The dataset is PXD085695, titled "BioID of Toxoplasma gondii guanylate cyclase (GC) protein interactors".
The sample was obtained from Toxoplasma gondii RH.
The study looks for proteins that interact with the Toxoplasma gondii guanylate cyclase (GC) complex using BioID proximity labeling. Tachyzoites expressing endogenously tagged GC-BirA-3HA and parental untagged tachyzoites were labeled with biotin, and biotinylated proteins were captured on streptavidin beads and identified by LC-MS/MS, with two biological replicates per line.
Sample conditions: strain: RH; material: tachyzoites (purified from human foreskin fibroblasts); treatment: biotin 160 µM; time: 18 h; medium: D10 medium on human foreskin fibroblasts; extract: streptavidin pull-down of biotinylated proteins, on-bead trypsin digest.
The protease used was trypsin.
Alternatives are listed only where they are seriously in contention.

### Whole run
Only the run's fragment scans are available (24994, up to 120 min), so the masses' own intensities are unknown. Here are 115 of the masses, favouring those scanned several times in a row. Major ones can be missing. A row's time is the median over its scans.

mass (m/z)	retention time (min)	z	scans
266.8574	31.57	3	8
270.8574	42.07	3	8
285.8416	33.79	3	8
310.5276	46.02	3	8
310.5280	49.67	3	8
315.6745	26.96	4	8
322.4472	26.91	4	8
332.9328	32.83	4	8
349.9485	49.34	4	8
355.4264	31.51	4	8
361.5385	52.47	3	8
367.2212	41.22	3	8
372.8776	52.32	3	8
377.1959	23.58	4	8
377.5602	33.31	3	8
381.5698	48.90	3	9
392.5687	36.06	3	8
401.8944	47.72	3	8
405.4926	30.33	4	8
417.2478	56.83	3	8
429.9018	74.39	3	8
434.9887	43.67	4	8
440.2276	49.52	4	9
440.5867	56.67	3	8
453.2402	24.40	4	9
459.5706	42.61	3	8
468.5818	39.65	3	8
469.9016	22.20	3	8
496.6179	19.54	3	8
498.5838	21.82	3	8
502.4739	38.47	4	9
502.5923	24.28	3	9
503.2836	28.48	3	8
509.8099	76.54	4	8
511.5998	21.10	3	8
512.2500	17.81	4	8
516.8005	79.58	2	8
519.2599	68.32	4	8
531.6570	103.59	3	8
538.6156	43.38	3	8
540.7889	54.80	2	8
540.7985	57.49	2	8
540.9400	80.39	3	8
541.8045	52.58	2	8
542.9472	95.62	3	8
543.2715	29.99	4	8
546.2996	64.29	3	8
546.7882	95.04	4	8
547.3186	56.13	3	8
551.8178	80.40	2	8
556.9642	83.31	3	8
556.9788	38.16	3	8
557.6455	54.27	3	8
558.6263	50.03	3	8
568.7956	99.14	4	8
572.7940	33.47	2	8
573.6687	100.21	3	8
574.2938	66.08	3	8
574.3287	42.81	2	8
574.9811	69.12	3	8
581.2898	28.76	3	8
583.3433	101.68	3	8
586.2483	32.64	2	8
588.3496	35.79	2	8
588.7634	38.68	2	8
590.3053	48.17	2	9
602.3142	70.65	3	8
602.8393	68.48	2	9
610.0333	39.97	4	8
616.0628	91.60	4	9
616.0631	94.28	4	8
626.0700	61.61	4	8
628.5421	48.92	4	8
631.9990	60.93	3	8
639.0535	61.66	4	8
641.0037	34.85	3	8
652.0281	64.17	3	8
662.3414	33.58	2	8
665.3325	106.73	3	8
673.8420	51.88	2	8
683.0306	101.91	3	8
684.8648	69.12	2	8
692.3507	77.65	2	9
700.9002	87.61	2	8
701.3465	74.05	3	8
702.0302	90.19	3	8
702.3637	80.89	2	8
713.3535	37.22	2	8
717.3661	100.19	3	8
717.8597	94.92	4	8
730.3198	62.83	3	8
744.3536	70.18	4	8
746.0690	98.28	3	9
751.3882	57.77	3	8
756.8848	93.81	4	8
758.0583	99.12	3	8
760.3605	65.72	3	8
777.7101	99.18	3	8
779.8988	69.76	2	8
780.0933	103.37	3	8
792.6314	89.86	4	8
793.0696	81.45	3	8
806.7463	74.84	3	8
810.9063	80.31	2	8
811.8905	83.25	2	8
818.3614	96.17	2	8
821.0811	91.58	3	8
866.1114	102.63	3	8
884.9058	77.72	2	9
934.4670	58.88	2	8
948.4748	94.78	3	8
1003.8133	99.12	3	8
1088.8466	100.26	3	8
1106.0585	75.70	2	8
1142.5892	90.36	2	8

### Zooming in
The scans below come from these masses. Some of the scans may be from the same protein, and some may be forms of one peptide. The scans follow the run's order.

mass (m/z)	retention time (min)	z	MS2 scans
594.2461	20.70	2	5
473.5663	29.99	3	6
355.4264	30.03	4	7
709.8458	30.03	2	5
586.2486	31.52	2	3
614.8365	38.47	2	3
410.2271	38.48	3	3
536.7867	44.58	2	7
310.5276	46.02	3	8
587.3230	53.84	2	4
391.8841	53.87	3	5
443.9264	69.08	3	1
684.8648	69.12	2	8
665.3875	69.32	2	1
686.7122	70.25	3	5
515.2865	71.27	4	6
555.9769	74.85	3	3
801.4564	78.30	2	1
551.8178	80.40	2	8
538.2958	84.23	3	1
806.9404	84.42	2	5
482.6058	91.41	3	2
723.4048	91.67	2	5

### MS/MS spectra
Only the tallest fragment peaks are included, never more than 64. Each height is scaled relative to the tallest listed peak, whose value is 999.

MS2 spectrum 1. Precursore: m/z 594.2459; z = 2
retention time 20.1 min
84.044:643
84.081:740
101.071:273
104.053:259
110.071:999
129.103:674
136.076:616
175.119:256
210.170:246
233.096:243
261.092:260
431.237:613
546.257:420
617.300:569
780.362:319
Peptide matches:
  MEM[Oxidation]YADANAR (almost certain)
Annotation: 84.044 = immonium E-H2O | 104.053 = immonium M | 136.076 = immonium Y | 175.119 = y_1 | 233.096 = a_2 | 261.092 = b_2 | 431.237 = y_4 | 546.257 = y_5 | 617.300 = y_6 | 780.362 = y_7

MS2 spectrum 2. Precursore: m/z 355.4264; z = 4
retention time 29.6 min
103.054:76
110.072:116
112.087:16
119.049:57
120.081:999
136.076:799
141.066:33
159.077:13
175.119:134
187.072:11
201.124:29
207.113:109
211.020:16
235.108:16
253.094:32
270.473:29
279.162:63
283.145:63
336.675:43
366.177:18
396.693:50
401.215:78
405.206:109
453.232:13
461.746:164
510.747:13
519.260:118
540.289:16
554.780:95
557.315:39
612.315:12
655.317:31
Peptide matches:
  FYADLHDRPER (almost certain)
Annotation: 110.072 = immonium H | 112.087 = immonium R-NH3 | 120.081 = immonium F | 136.076 = immonium Y | 159.077 = int. AD-CO | 175.119 = y_1 | 187.072 = int. AD | 207.113 = int. YA-CO | 235.108 = int. YA | 253.094 = int. HD | 270.473 = y_6+++ | 279.162 = y_4++ | 283.145 = a_2 | 336.675 = y_5++ | 366.177 = int. DLH | 396.693 = y_6-NH3++ | 401.215 = y_3 | 405.206 = y_6++ | 453.232 = y_7-NH3++ | 461.746 = y_7++ | 510.747 = y_8-NH3++ | 519.260 = y_8++ | 540.289 = y_4-NH3 | 554.780 = y_9++ | 557.315 = y_4 | 655.317 = y_5-NH3

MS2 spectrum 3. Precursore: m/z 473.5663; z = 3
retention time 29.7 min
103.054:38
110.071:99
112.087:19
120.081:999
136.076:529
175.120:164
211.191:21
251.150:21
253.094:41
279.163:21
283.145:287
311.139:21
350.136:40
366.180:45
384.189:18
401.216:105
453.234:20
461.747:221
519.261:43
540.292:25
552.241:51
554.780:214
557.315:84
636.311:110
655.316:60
Same neutral mass as scan 2, at another charge and at about the same time. Shared peaks include scan 2's y_1, y_3, y_4, y_4++, y_7++, y_8++ and y_9++.
Peptide matches:
  FYADLHDRPER (almost certain)
Annotation: 110.071 = immonium H | 112.087 = immonium R-NH3 | 120.081 = immonium F | 136.076 = immonium Y | 175.120 = y_1 | 251.150 = int. LH | 253.094 = int. HD | 279.163 = y_4++ | 283.145 = a_2 | 311.139 = b_2 | 350.136 = int. YAD | 366.180 = int. DLH | 384.189 = y_3-NH3 | 401.216 = y_3 | 453.234 = y_7-NH3++ | 461.747 = y_7++ | 519.261 = y_8++ | 540.292 = y_4-NH3 | 554.780 = y_9++ | 557.315 = y_4 | 636.311 = y_10++ | 655.316 = y_5-NH3

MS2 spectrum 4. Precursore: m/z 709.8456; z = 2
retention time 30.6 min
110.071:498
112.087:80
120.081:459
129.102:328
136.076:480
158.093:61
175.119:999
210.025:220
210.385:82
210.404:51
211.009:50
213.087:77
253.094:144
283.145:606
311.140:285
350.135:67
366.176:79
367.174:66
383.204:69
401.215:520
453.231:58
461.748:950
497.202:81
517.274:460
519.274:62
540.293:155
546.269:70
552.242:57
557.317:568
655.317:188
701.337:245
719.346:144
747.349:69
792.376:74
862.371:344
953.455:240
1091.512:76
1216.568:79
The same neutral mass as scan 2, in a different charge state. Shared peaks include scan 2's y_1, y_3, y_4 and y_7++.
Peptide matches:
  FYADLHDRPER (almost certain)
Annotation: 110.071 = immonium H | 112.087 = immonium R-NH3 | 120.081 = immonium F | 136.076 = immonium Y | 158.093 = y_1-NH3 | 175.119 = y_1 | 253.094 = int. HD | 283.145 = a_2 | 311.140 = b_2 | 350.135 = int. YAD | 366.176 = int. DLH | 383.204 = y_3-H2O | 401.215 = y_3 | 453.231 = y_7-NH3++ | 461.748 = y_7++ | 497.202 = b_4 | 540.293 = y_4-NH3 | 546.269 = y_9-NH3++ | 557.317 = y_4 | 655.317 = y_5-NH3 | 701.337 = prec-NH3++ | 747.349 = b_6 | 792.376 = y_6-NH3 | 862.371 = b_7

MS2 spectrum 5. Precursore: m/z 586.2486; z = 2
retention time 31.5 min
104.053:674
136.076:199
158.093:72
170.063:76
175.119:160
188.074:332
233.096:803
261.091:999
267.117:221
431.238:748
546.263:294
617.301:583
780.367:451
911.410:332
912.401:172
Compared with scan 1, the neutral mass is about 15.99 Da lighter. Recurring here: scan 1's b_2, y_1, y_4, y_5, y_6 and y_7.
Peptide matches:
  MEMYADANAR (almost certain)
Annotation: 104.053 = immonium M | 136.076 = immonium Y | 158.093 = y_1-NH3 | 175.119 = y_1 | 233.096 = a_2 | 261.091 = b_2 | 431.238 = y_4 | 546.263 = y_5 | 617.301 = y_6 | 780.367 = y_7 | 911.410 = y_8

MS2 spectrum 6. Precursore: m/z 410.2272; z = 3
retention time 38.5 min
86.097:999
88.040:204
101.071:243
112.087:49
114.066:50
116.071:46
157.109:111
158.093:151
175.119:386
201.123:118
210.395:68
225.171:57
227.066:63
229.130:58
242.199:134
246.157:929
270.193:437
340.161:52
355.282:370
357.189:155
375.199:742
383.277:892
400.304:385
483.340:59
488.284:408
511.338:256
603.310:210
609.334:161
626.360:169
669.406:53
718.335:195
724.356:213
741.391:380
Peptide matches:
  RLLQDDLEAR (almost certain)
Annotation: 86.097 = immonium L/I | 88.040 = immonium D | 101.071 = immonium Q | 112.087 = immonium R-NH3 | 157.109 = y_1-H2O | 158.093 = y_1-NH3 | 175.119 = y_1 | 229.130 = y_2-NH3 | 242.199 = a_2 | 246.157 = y_2 | 270.193 = b_2 | 355.282 = a_3 | 357.189 = y_3-H2O | 375.199 = y_3 | 383.277 = b_3 | 483.340 = a_4 | 488.284 = y_4 | 511.338 = b_4 | 603.310 = y_5 | 609.334 = b_5-NH3 | 626.360 = b_5 | 718.335 = y_6 | 741.391 = b_6

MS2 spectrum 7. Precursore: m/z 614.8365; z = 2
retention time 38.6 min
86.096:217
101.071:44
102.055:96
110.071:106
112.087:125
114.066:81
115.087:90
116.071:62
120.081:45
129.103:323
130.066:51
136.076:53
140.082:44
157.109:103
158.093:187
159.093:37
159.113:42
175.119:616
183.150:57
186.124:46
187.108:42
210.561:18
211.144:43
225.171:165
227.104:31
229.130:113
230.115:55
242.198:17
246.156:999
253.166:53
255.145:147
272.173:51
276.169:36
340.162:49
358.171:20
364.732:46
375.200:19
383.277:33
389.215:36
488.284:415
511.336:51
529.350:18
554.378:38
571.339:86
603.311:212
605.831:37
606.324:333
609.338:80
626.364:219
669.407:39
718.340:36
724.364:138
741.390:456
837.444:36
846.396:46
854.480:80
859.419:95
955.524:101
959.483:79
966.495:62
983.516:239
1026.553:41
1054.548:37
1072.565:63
The same neutral mass as scan 6, at another charge and at about the same time. Recurring here: scan 6's b_5, b_6, y_1, y_2, y_3, y_4, y_5 and y_6.
Peptide matches:
  RLLQDDLEAR (almost certain)
Annotation: 86.096 = immonium L/I | 101.071 = immonium Q | 102.055 = immonium E | 112.087 = immonium R-NH3 | 157.109 = y_1-H2O | 158.093 = y_1-NH3 | 175.119 = y_1 | 229.130 = y_2-NH3 | 242.198 = a_2 | 246.156 = y_2 | 253.166 = b_2-NH3 | 358.171 = y_3-NH3 | 375.200 = y_3 | 383.277 = b_3 | 488.284 = y_4 | 511.336 = b_4 | 603.311 = y_5 | 605.831 = prec-H2O++ | 606.324 = prec-NH3++ | 609.338 = b_5-NH3 | 626.364 = b_5 | 718.340 = y_6 | 724.364 = b_6-NH3 | 741.390 = b_6 | 837.444 = b_7-NH3 | 846.396 = y_7 | 854.480 = b_7 | 955.524 = a_8 | 959.483 = y_8 | 966.495 = b_8-NH3 | 983.516 = b_8 | 1026.553 = a_9 | 1054.548 = b_9 | 1072.565 = y_9

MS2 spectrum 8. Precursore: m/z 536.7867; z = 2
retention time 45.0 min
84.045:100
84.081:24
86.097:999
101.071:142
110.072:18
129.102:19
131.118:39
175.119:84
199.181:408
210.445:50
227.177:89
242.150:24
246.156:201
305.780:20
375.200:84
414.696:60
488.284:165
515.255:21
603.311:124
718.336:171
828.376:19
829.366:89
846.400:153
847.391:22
Relative to scan 7, the neutral mass is about 156.10 Da lighter. Recurring here: that scan's y_1, y_2, y_3, y_4, y_5, y_6 and y_7. Moved by the same mass: scan 7's b_3 to 227.177 (b_2 here).
Peptide matches:
  LLQDDLEAR (almost certain)
Annotation: 84.045 = immonium E-H2O | 86.097 = immonium L/I | 101.071 = immonium Q | 175.119 = y_1 | 199.181 = a_2 | 227.177 = b_2 | 242.150 = int. LQ | 246.156 = y_2 | 375.200 = y_3 | 414.696 = y_7-H2O++ | 488.284 = y_4 | 603.311 = y_5 | 718.336 = y_6 | 829.366 = y_7-NH3 | 846.400 = y_7

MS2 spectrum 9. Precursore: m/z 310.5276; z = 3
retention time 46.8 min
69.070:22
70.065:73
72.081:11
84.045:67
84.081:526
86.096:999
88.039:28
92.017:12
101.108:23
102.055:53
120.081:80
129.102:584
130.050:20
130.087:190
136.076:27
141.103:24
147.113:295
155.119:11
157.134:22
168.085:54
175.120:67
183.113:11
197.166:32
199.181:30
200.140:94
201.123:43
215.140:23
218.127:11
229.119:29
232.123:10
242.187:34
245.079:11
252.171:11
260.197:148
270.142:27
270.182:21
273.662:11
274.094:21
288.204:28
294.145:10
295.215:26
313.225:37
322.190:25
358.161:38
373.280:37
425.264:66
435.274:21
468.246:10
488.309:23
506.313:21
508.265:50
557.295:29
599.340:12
Peptide matches:
  AKIEDLLK (almost certain)
Annotation: 84.045 = immonium E-H2O | 84.081 = immonium K-NH3 | 86.096 = immonium L/I | 88.039 = immonium D | 101.108 = immonium K | 102.055 = immonium E | 129.102 = y_1-H2O | 130.087 = y_1-NH3 | 147.113 = y_1 | 183.113 = b_2-NH3 | 200.140 = b_2 | 201.123 = int. DL-CO | 229.119 = int. DL | 242.187 = y_2-H2O | 245.079 = int. ED | 260.197 = y_2 | 270.142 = b_5-H2O++ | 295.215 = b_3-H2O | 313.225 = b_3 | 358.161 = int. IED | 373.280 = y_3 | 488.309 = y_4 | 557.295 = b_5 | 599.340 = y_5-H2O

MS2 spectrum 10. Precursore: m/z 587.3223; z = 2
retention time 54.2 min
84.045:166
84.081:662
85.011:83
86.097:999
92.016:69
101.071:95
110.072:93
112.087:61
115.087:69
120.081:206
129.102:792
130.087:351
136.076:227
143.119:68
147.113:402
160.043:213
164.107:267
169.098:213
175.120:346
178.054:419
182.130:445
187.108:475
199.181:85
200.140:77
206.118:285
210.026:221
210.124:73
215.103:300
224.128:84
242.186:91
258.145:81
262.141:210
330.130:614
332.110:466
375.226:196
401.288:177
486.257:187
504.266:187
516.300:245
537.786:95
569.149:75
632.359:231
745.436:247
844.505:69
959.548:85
Peptide matches:
  VDDVLKELDK (almost certain)
Annotation: 84.045 = immonium E-H2O | 84.081 = immonium K-NH3 | 86.097 = immonium L/I | 129.102 = y_1-H2O | 130.087 = y_1-NH3 | 147.113 = y_1 | 187.108 = a_2 | 215.103 = b_2 | 242.186 = int. LK | 258.145 = int. KE | 262.141 = y_2 | 330.130 = b_3 | 375.226 = y_3 | 486.257 = y_4-H2O | 504.266 = y_4 | 537.786 = y_9++ | 632.359 = y_5 | 745.436 = y_6 | 844.505 = y_7 | 959.548 = y_8

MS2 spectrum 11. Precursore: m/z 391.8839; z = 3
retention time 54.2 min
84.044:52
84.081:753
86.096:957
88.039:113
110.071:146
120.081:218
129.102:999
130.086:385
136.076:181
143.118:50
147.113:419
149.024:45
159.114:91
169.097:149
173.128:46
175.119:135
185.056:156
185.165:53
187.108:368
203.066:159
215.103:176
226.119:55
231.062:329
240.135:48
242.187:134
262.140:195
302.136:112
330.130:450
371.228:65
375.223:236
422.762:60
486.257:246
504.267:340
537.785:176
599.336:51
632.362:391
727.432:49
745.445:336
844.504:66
Same neutral mass as scan 10, at another charge and at about the same time. Shared peaks include scan 10's b_3, y_1, y_2, y_3, y_4, y_5, y_6 and y_9++.
Peptide matches:
  VDDVLKELDK (almost certain)
Annotation: 84.044 = immonium E-H2O | 84.081 = immonium K-NH3 | 86.096 = immonium L/I | 88.039 = immonium D | 129.102 = y_1-H2O | 130.086 = y_1-NH3 | 147.113 = y_1 | 187.108 = a_2 | 203.066 = int. DD-CO | 215.103 = b_2 | 231.062 = int. DD | 242.187 = int. LK | 262.140 = y_2 | 302.136 = a_3 | 330.130 = b_3 | 371.228 = int. LKE | 375.223 = y_3 | 422.762 = y_7++ | 486.257 = y_4-H2O | 504.267 = y_4 | 537.785 = y_9++ | 632.362 = y_5 | 727.432 = y_6-H2O | 745.445 = y_6

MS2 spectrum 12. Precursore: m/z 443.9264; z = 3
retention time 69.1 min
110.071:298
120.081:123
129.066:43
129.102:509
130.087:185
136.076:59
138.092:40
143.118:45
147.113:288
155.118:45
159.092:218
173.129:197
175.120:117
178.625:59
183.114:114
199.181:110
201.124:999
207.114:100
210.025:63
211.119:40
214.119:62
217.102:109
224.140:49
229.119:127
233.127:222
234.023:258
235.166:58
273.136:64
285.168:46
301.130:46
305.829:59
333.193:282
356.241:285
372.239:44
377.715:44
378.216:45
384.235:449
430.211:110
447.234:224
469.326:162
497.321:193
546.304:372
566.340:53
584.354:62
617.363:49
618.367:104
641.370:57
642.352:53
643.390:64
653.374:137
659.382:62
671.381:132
Peptide matches:
  ARGVISSIVNWK (almost certain)
Annotation: 129.102 = y_1-H2O | 130.087 = y_1-NH3 | 147.113 = y_1 | 159.092 = immonium W | 211.119 = b_2-NH3 | 285.168 = b_3 | 333.193 = y_2 | 356.241 = a_4 | 384.235 = b_4 | 430.211 = y_3-NH3 | 447.234 = y_3 | 469.326 = a_5 | 497.321 = b_5 | 546.304 = y_4 | 566.340 = b_6-H2O | 584.354 = b_6 | 642.352 = y_5-NH3 | 643.390 = a_7 | 653.374 = b_7-H2O | 659.382 = y_5 | 671.381 = b_7

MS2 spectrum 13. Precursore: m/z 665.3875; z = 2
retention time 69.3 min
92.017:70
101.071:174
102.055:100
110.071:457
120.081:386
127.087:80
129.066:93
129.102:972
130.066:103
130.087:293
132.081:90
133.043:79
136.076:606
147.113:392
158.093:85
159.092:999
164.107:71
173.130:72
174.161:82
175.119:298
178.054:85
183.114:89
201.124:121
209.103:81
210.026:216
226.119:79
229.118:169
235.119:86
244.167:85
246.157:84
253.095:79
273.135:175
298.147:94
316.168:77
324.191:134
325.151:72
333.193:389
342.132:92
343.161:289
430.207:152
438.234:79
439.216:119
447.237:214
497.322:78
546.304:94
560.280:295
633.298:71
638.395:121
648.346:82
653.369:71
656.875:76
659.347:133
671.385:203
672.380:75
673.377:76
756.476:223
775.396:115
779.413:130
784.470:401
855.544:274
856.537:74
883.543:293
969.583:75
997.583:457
The same neutral mass as scan 12, in a different charge state and at about the same time. Shared peaks include that scan's b_5, b_7, y_1, y_2, y_3 and y_4.
Peptide matches:
  ARGVISSIVNWK (almost certain)
Annotation: 129.102 = y_1-H2O | 130.087 = y_1-NH3 | 147.113 = y_1 | 159.092 = immonium W | 316.168 = y_2-NH3 | 333.193 = y_2 | 430.207 = y_3-NH3 | 447.237 = y_3 | 497.322 = b_5 | 546.304 = y_4 | 653.369 = b_7-H2O | 656.875 = prec-NH3++ | 671.385 = b_7 | 756.476 = a_8 | 784.470 = b_8 | 855.544 = a_9 | 883.543 = b_9 | 969.583 = a_10 | 997.583 = b_10

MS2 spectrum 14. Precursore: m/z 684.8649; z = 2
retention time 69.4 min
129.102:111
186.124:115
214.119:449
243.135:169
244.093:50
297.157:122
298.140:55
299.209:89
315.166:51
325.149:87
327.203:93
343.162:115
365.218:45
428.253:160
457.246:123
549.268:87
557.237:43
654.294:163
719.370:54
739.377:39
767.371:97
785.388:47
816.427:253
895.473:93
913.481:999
Peptide matches:
  GGVLEPPGIC[Carbamidomethyl]EIK (almost certain)
Annotation: 129.102 = y_1-H2O | 186.124 = a_3 | 214.119 = b_3 | 243.135 = int. LE | 299.209 = a_4 | 327.203 = b_4 | 365.218 = int. PPGI | 457.246 = y_8++ | 549.268 = y_4 | 557.237 = int. PGIC[Carbamidomethyl]E | 654.294 = int. PPGIC[Carbamidomethyl]E | 719.370 = y_6 | 816.427 = y_7 | 895.473 = y_8-H2O | 913.481 = y_8

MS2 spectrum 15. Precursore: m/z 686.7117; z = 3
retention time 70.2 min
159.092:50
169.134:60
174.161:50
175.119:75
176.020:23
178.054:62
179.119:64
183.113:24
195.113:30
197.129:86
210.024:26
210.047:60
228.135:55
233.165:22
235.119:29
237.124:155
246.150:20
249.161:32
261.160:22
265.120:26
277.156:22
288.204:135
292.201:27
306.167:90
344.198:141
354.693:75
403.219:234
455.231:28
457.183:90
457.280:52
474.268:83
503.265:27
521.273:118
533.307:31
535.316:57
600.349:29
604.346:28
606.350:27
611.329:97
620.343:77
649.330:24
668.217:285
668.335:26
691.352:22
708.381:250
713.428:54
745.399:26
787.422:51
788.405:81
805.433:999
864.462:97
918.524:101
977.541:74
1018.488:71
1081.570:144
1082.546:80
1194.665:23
Peptide matches:
  TYKQPVFIYIPPHGELR (almost certain)
Annotation: 169.134 = int. PV-CO | 175.119 = y_1 | 195.113 = int. PP | 197.129 = int. PV | 233.165 = int. FI-CO | 235.119 = int. PH | 237.124 = a_2 | 249.161 = int. IY-CO | 261.160 = int. FI | 265.120 = b_2 | 277.156 = int. IY | 288.204 = y_2 | 306.167 = y_5++ | 344.198 = int. PVF | 354.693 = y_6++ | 403.219 = y_7++ | 457.280 = int. PVFI | 474.268 = y_4 | 503.265 = b_4-H2O | 521.273 = b_4 | 611.329 = y_5 | 620.343 = int. PVFIY | 691.352 = y_6-NH3 | 708.381 = y_6 | 787.422 = y_7-H2O | 788.405 = y_7-NH3 | 805.433 = y_7 | 864.462 = b_7 | 918.524 = y_8 | 977.541 = b_8 | 1194.665 = y_10

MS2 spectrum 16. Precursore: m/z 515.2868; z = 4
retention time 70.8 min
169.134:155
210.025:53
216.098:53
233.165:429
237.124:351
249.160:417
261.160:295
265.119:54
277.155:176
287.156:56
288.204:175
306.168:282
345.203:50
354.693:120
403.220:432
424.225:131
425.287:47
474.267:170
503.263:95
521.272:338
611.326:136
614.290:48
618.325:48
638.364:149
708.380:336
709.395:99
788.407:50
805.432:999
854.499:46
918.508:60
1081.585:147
Same neutral mass as scan 15, at another charge. Shared peaks include that scan's y_4, y_5, y_5++, y_6, y_6++, y_7, y_7++ and y_8.
Peptide matches:
  TYKQPVFIYIPPHGELR (almost certain)
Annotation: 233.165 = int. FI-CO | 237.124 = a_2 | 249.160 = int. IY-CO | 261.160 = int. FI | 265.119 = b_2 | 277.155 = int. IY | 288.204 = y_2 | 306.168 = y_5++ | 354.693 = y_6++ | 403.220 = y_7++ | 424.225 = b_7-NH3++ | 474.267 = y_4 | 503.263 = b_4-H2O | 521.272 = b_4 | 611.326 = y_5 | 618.325 = b_5 | 708.380 = y_6 | 788.407 = y_7-NH3 | 805.432 = y_7 | 918.508 = y_8 | 1081.585 = y_9

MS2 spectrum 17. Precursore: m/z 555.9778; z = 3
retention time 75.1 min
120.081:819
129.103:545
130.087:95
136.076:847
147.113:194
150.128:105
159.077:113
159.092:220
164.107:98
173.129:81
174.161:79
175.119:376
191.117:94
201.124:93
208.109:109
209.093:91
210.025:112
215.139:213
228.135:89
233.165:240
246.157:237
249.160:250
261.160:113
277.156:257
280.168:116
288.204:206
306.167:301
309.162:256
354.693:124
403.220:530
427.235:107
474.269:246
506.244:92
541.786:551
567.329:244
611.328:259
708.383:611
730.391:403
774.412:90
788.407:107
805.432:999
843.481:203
Relative to scan 15, the neutral mass is about 392.20 Da lighter. The peaks in common include that scan's y_2, y_4, y_5, y_5++, y_6, y_6++, y_7 and y_7++.
Peptide matches:
  QPVFIYIPPHGELR (highly likely)
Annotation: 120.081 = immonium F | 136.076 = immonium Y | 175.119 = y_1 | 208.109 = b_2-H2O | 209.093 = b_2-NH3 | 233.165 = int. FI-CO | 249.160 = int. IY-CO | 261.160 = int. FI | 277.156 = int. IY | 288.204 = y_2 | 306.167 = y_5++ | 354.693 = y_6++ | 403.220 = y_7++ | 474.269 = y_4 | 567.329 = b_5-H2O | 611.328 = y_5 | 708.383 = y_6 | 730.391 = b_6-H2O | 788.407 = y_7-NH3 | 805.432 = y_7 | 843.481 = b_7-H2O

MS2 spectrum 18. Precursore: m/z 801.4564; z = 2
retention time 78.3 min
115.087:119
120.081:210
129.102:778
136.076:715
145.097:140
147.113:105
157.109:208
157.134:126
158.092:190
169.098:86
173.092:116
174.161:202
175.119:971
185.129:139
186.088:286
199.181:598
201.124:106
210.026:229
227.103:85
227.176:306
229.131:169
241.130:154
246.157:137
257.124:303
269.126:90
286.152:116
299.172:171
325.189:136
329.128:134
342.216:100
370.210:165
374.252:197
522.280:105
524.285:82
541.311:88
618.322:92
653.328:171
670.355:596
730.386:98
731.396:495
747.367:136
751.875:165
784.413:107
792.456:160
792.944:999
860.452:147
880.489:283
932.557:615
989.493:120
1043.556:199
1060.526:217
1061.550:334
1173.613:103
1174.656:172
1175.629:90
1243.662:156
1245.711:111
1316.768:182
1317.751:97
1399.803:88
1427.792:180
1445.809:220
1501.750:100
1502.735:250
Peptide matches:
  REAALEPLYLSIAR (almost certain)
Annotation: 136.076 = immonium Y | 157.109 = y_1-H2O | 157.134 = int. AL-CO | 158.092 = y_1-NH3 | 175.119 = y_1 | 185.129 = int. AL | 201.124 = int. LS | 227.103 = int. EP | 229.131 = y_2-NH3 | 246.157 = y_2 | 269.126 = b_2-NH3 | 286.152 = b_2 | 342.216 = y_3-NH3 | 522.280 = b_9++ | 524.285 = b_5-NH3 | 541.311 = b_5 | 653.328 = b_6-NH3 | 670.355 = b_6 | 792.456 = prec-H2O++ | 792.944 = prec-NH3++ | 880.489 = b_8 | 932.557 = y_8 | 1043.556 = b_9 | 1243.662 = b_11 | 1245.711 = y_11 | 1316.768 = y_12 | 1399.803 = a_13 | 1427.792 = b_13 | 1445.809 = y_13

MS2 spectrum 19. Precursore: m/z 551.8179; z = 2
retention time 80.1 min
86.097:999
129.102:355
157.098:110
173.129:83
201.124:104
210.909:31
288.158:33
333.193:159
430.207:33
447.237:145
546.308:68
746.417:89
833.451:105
Compared with scan 12, this peptide measures about 227.14 Da lighter. Recurring here: that scan's y_2, y_3 and y_4. Shifted by that mass: scan 12's b_4 to 157.098 (b_2 here).
Peptide matches:
  GVISSIVNWK (almost certain)
Annotation: 86.097 = immonium L/I | 129.102 = a_2 | 157.098 = b_2 | 173.129 = int. IS-CO | 201.124 = int. IS | 288.158 = int. ISS | 333.193 = y_2 | 430.207 = y_3-NH3 | 447.237 = y_3 | 546.308 = y_4 | 746.417 = y_6 | 833.451 = y_7

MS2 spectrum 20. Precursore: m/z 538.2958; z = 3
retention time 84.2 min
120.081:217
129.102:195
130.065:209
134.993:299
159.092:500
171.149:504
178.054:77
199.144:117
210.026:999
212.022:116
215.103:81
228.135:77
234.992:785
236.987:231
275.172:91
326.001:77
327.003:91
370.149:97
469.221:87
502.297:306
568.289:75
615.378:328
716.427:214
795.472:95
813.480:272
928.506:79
Peptide matches:
  GGSWVVVDPTINLQK (highly likely)
Annotation: 129.102 = y_1-H2O | 159.092 = immonium W | 275.172 = y_2 | 370.149 = b_4-H2O | 469.221 = b_5-H2O | 502.297 = y_4 | 568.289 = b_6-H2O | 615.378 = y_5 | 716.427 = y_6 | 795.472 = y_7-H2O | 813.480 = y_7 | 928.506 = y_8

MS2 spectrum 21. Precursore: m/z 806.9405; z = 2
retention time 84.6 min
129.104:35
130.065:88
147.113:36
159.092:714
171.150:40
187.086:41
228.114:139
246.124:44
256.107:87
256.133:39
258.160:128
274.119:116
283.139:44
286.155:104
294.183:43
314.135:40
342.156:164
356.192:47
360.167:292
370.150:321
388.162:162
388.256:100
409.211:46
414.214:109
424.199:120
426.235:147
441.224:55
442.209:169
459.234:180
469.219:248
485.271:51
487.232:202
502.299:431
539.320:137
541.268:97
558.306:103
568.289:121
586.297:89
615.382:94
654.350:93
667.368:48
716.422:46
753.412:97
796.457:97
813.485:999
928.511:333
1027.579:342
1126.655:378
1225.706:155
The same neutral mass as scan 20, at another charge and at about the same time. The peaks in common include scan 20's y_4, y_5, y_7 and y_8.
Peptide matches:
  GGSWVVVDPTINLQK (almost certain)
Annotation: 129.104 = y_1-H2O | 147.113 = y_1 | 159.092 = immonium W | 246.124 = int. SW-CO | 256.107 = int. SW-H2O | 258.160 = int. WV-CO | 274.119 = int. SW | 286.155 = int. WV | 314.135 = int. DPT | 356.192 = int. NLQ | 360.167 = a_4 | 370.150 = b_4-H2O | 388.162 = b_4 | 388.256 = y_3 | 426.235 = int. PTIN | 459.234 = a_5 | 469.219 = b_5-H2O | 485.271 = y_4-NH3 | 487.232 = b_5 | 502.299 = y_4 | 539.320 = int. PTINL | 558.306 = a_6 | 568.289 = b_6-H2O | 586.297 = b_6 | 615.382 = y_5 | 796.457 = y_7-NH3 | 813.485 = y_7 | 928.511 = y_8 | 1027.579 = y_9 | 1126.655 = y_10 | 1225.706 = y_11

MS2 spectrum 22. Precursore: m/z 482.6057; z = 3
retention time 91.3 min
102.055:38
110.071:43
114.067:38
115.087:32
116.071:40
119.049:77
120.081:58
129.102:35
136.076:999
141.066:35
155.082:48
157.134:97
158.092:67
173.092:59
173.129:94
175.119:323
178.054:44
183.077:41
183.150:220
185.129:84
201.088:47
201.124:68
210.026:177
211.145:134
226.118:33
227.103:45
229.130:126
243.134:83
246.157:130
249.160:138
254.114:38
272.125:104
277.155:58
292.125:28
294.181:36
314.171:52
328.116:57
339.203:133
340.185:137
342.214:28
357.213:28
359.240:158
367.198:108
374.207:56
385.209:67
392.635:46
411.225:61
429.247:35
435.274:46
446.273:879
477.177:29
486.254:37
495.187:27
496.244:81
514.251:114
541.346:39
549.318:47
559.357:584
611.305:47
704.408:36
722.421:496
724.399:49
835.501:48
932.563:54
Relative to scan 18, the neutral mass is about 156.10 Da lighter. The peaks in common include scan 18's y_1, y_2 and y_8. Shifted by that mass: scan 18's b_5 to 385.209 (b_4 here), b_6 to 514.251 (b_5 here).
Peptide matches:
  EAALEPLYLSIAR (almost certain)
Annotation: 102.055 = a_1 | 136.076 = immonium Y | 157.134 = int. AL-CO | 158.092 = y_1-NH3 | 173.092 = a_2 | 173.129 = int. LS-CO | 175.119 = y_1 | 183.077 = b_2-H2O | 183.150 = int. PL-CO | 185.129 = int. AL | 201.088 = b_2 | 201.124 = int. LS | 211.145 = int. PL | 227.103 = int. EP | 229.130 = y_2-NH3 | 243.134 = int. LE | 246.157 = y_2 | 249.160 = int. LY-CO | 254.114 = b_3-H2O | 272.125 = b_3 | 277.155 = int. LY | 314.171 = int. ALE | 340.185 = int. LEP | 342.214 = y_3-NH3 | 357.213 = a_4 | 359.240 = y_3 | 367.198 = b_4-H2O | 374.207 = int. PLY | 385.209 = b_4 | 411.225 = int. ALEP | 429.247 = y_4-NH3 | 446.273 = y_4 | 486.254 = a_5 | 496.244 = b_5-H2O | 514.251 = b_5 | 541.346 = y_5-H2O | 559.357 = y_5 | 611.305 = b_6 | 704.408 = y_6-H2O | 722.421 = y_6 | 835.501 = y_7 | 932.563 = y_8

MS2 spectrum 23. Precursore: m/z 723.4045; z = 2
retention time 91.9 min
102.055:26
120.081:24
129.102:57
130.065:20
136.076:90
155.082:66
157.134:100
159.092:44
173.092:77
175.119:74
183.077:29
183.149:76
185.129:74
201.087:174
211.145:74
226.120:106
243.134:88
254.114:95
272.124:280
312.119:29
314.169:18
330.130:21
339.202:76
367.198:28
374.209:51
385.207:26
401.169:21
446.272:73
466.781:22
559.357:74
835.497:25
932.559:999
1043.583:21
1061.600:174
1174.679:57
Same neutral mass as scan 22, at another charge. Recurring here: scan 22's b_2, b_3, b_4, y_1, y_4, y_5, y_7 and y_8.
Peptide matches:
  EAALEPLYLSIAR (almost certain)
Annotation: 102.055 = a_1 | 136.076 = immonium Y | 157.134 = int. AL-CO | 173.092 = a_2 | 175.119 = y_1 | 183.077 = b_2-H2O | 183.149 = int. PL-CO | 185.129 = int. AL | 201.087 = b_2 | 211.145 = int. PL | 243.134 = int. LE | 254.114 = b_3-H2O | 272.124 = b_3 | 314.169 = int. ALE | 367.198 = b_4-H2O | 374.209 = int. PLY | 385.207 = b_4 | 446.272 = y_4 | 466.781 = y_8++ | 559.357 = y_5 | 835.497 = y_7 | 932.559 = y_8 | 1043.583 = y_9-H2O | 1061.600 = y_9 | 1174.679 = y_10

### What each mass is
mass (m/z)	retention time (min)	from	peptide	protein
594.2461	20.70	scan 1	MEM[Oxidation]YADANAR	Acetyl-CoA carboxylase ACC1 (A0A7J6KFZ0)
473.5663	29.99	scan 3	FYADLHDRPER	Acetyl-CoA carboxylase ACC1 (A0A7J6KFZ0)
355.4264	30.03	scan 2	FYADLHDRPER	Acetyl-CoA carboxylase ACC1 (A0A7J6KFZ0)
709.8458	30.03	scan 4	FYADLHDRPER	Acetyl-CoA carboxylase ACC1 (A0A7J6KFZ0)
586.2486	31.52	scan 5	MEMYADANAR	Acetyl-CoA carboxylase ACC1 (A0A7J6KFZ0)
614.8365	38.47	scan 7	RLLQDDLEAR	Acetyl-CoA carboxylase ACC1 (A0A7J6KFZ0)
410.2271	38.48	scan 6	RLLQDDLEAR	Acetyl-CoA carboxylase ACC1 (A0A7J6KFZ0)
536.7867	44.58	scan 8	LLQDDLEAR	Acetyl-CoA carboxylase ACC1 (A0A7J6KFZ0)
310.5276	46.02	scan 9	AKIEDLLK	Acetyl-CoA carboxylase ACC1 (A0A7J6KFZ0)
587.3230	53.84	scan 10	VDDVLKELDK	Acetyl-CoA carboxylase ACC1 (A0A7J6KFZ0)
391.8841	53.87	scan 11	VDDVLKELDK	Acetyl-CoA carboxylase ACC1 (A0A7J6KFZ0)
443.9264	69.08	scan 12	ARGVISSIVNWK	Acetyl-CoA carboxylase ACC1 (A0A7J6KFZ0)
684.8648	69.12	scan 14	GGVLEPPGIC[Carbamidomethyl]EIK	Acetyl-CoA carboxylase ACC1 (A0A7J6KFZ0)
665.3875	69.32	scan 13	ARGVISSIVNWK	Acetyl-CoA carboxylase ACC1 (A0A7J6KFZ0)
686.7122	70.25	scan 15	TYKQPVFIYIPPHGELR	Acetyl-CoA carboxylase ACC1 (A0A7J6KFZ0)
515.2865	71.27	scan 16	TYKQPVFIYIPPHGELR	Acetyl-CoA carboxylase ACC1 (A0A7J6KFZ0)
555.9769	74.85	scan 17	QPVFIYIPPHGELR	Acetyl-CoA carboxylase ACC1 (A0A7J6KFZ0)
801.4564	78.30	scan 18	REAALEPLYLSIAR	Acetyl-CoA carboxylase ACC1 (A0A7J6KFZ0)
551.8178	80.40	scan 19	GVISSIVNWK	Acetyl-CoA carboxylase ACC1 (A0A7J6KFZ0)
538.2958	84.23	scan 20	GGSWVVVDPTINLQK	Acetyl-CoA carboxylase ACC1 (A0A7J6KFZ0)
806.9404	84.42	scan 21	GGSWVVVDPTINLQK	Acetyl-CoA carboxylase ACC1 (A0A7J6KFZ0)
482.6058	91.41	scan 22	EAALEPLYLSIAR	Acetyl-CoA carboxylase ACC1 (A0A7J6KFZ0)
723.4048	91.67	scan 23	EAALEPLYLSIAR	Acetyl-CoA carboxylase ACC1 (A0A7J6KFZ0)

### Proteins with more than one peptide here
- Scans 1, 2, 3, 4, 5, 6, 7, 8, 9, 10, 11, 12, 13, 14, 15, 16, 17, 18, 19, 20, 21, 22 and 23: 14 peptides of Acetyl-CoA carboxylase ACC1 (TGRH88_000360, A0A7J6KFZ0). These scans cover residues 2356-2410, 2423-2432, 2453-2477, 2480-2491, 2504-2513 and 2528-2535 of its 2600 residues.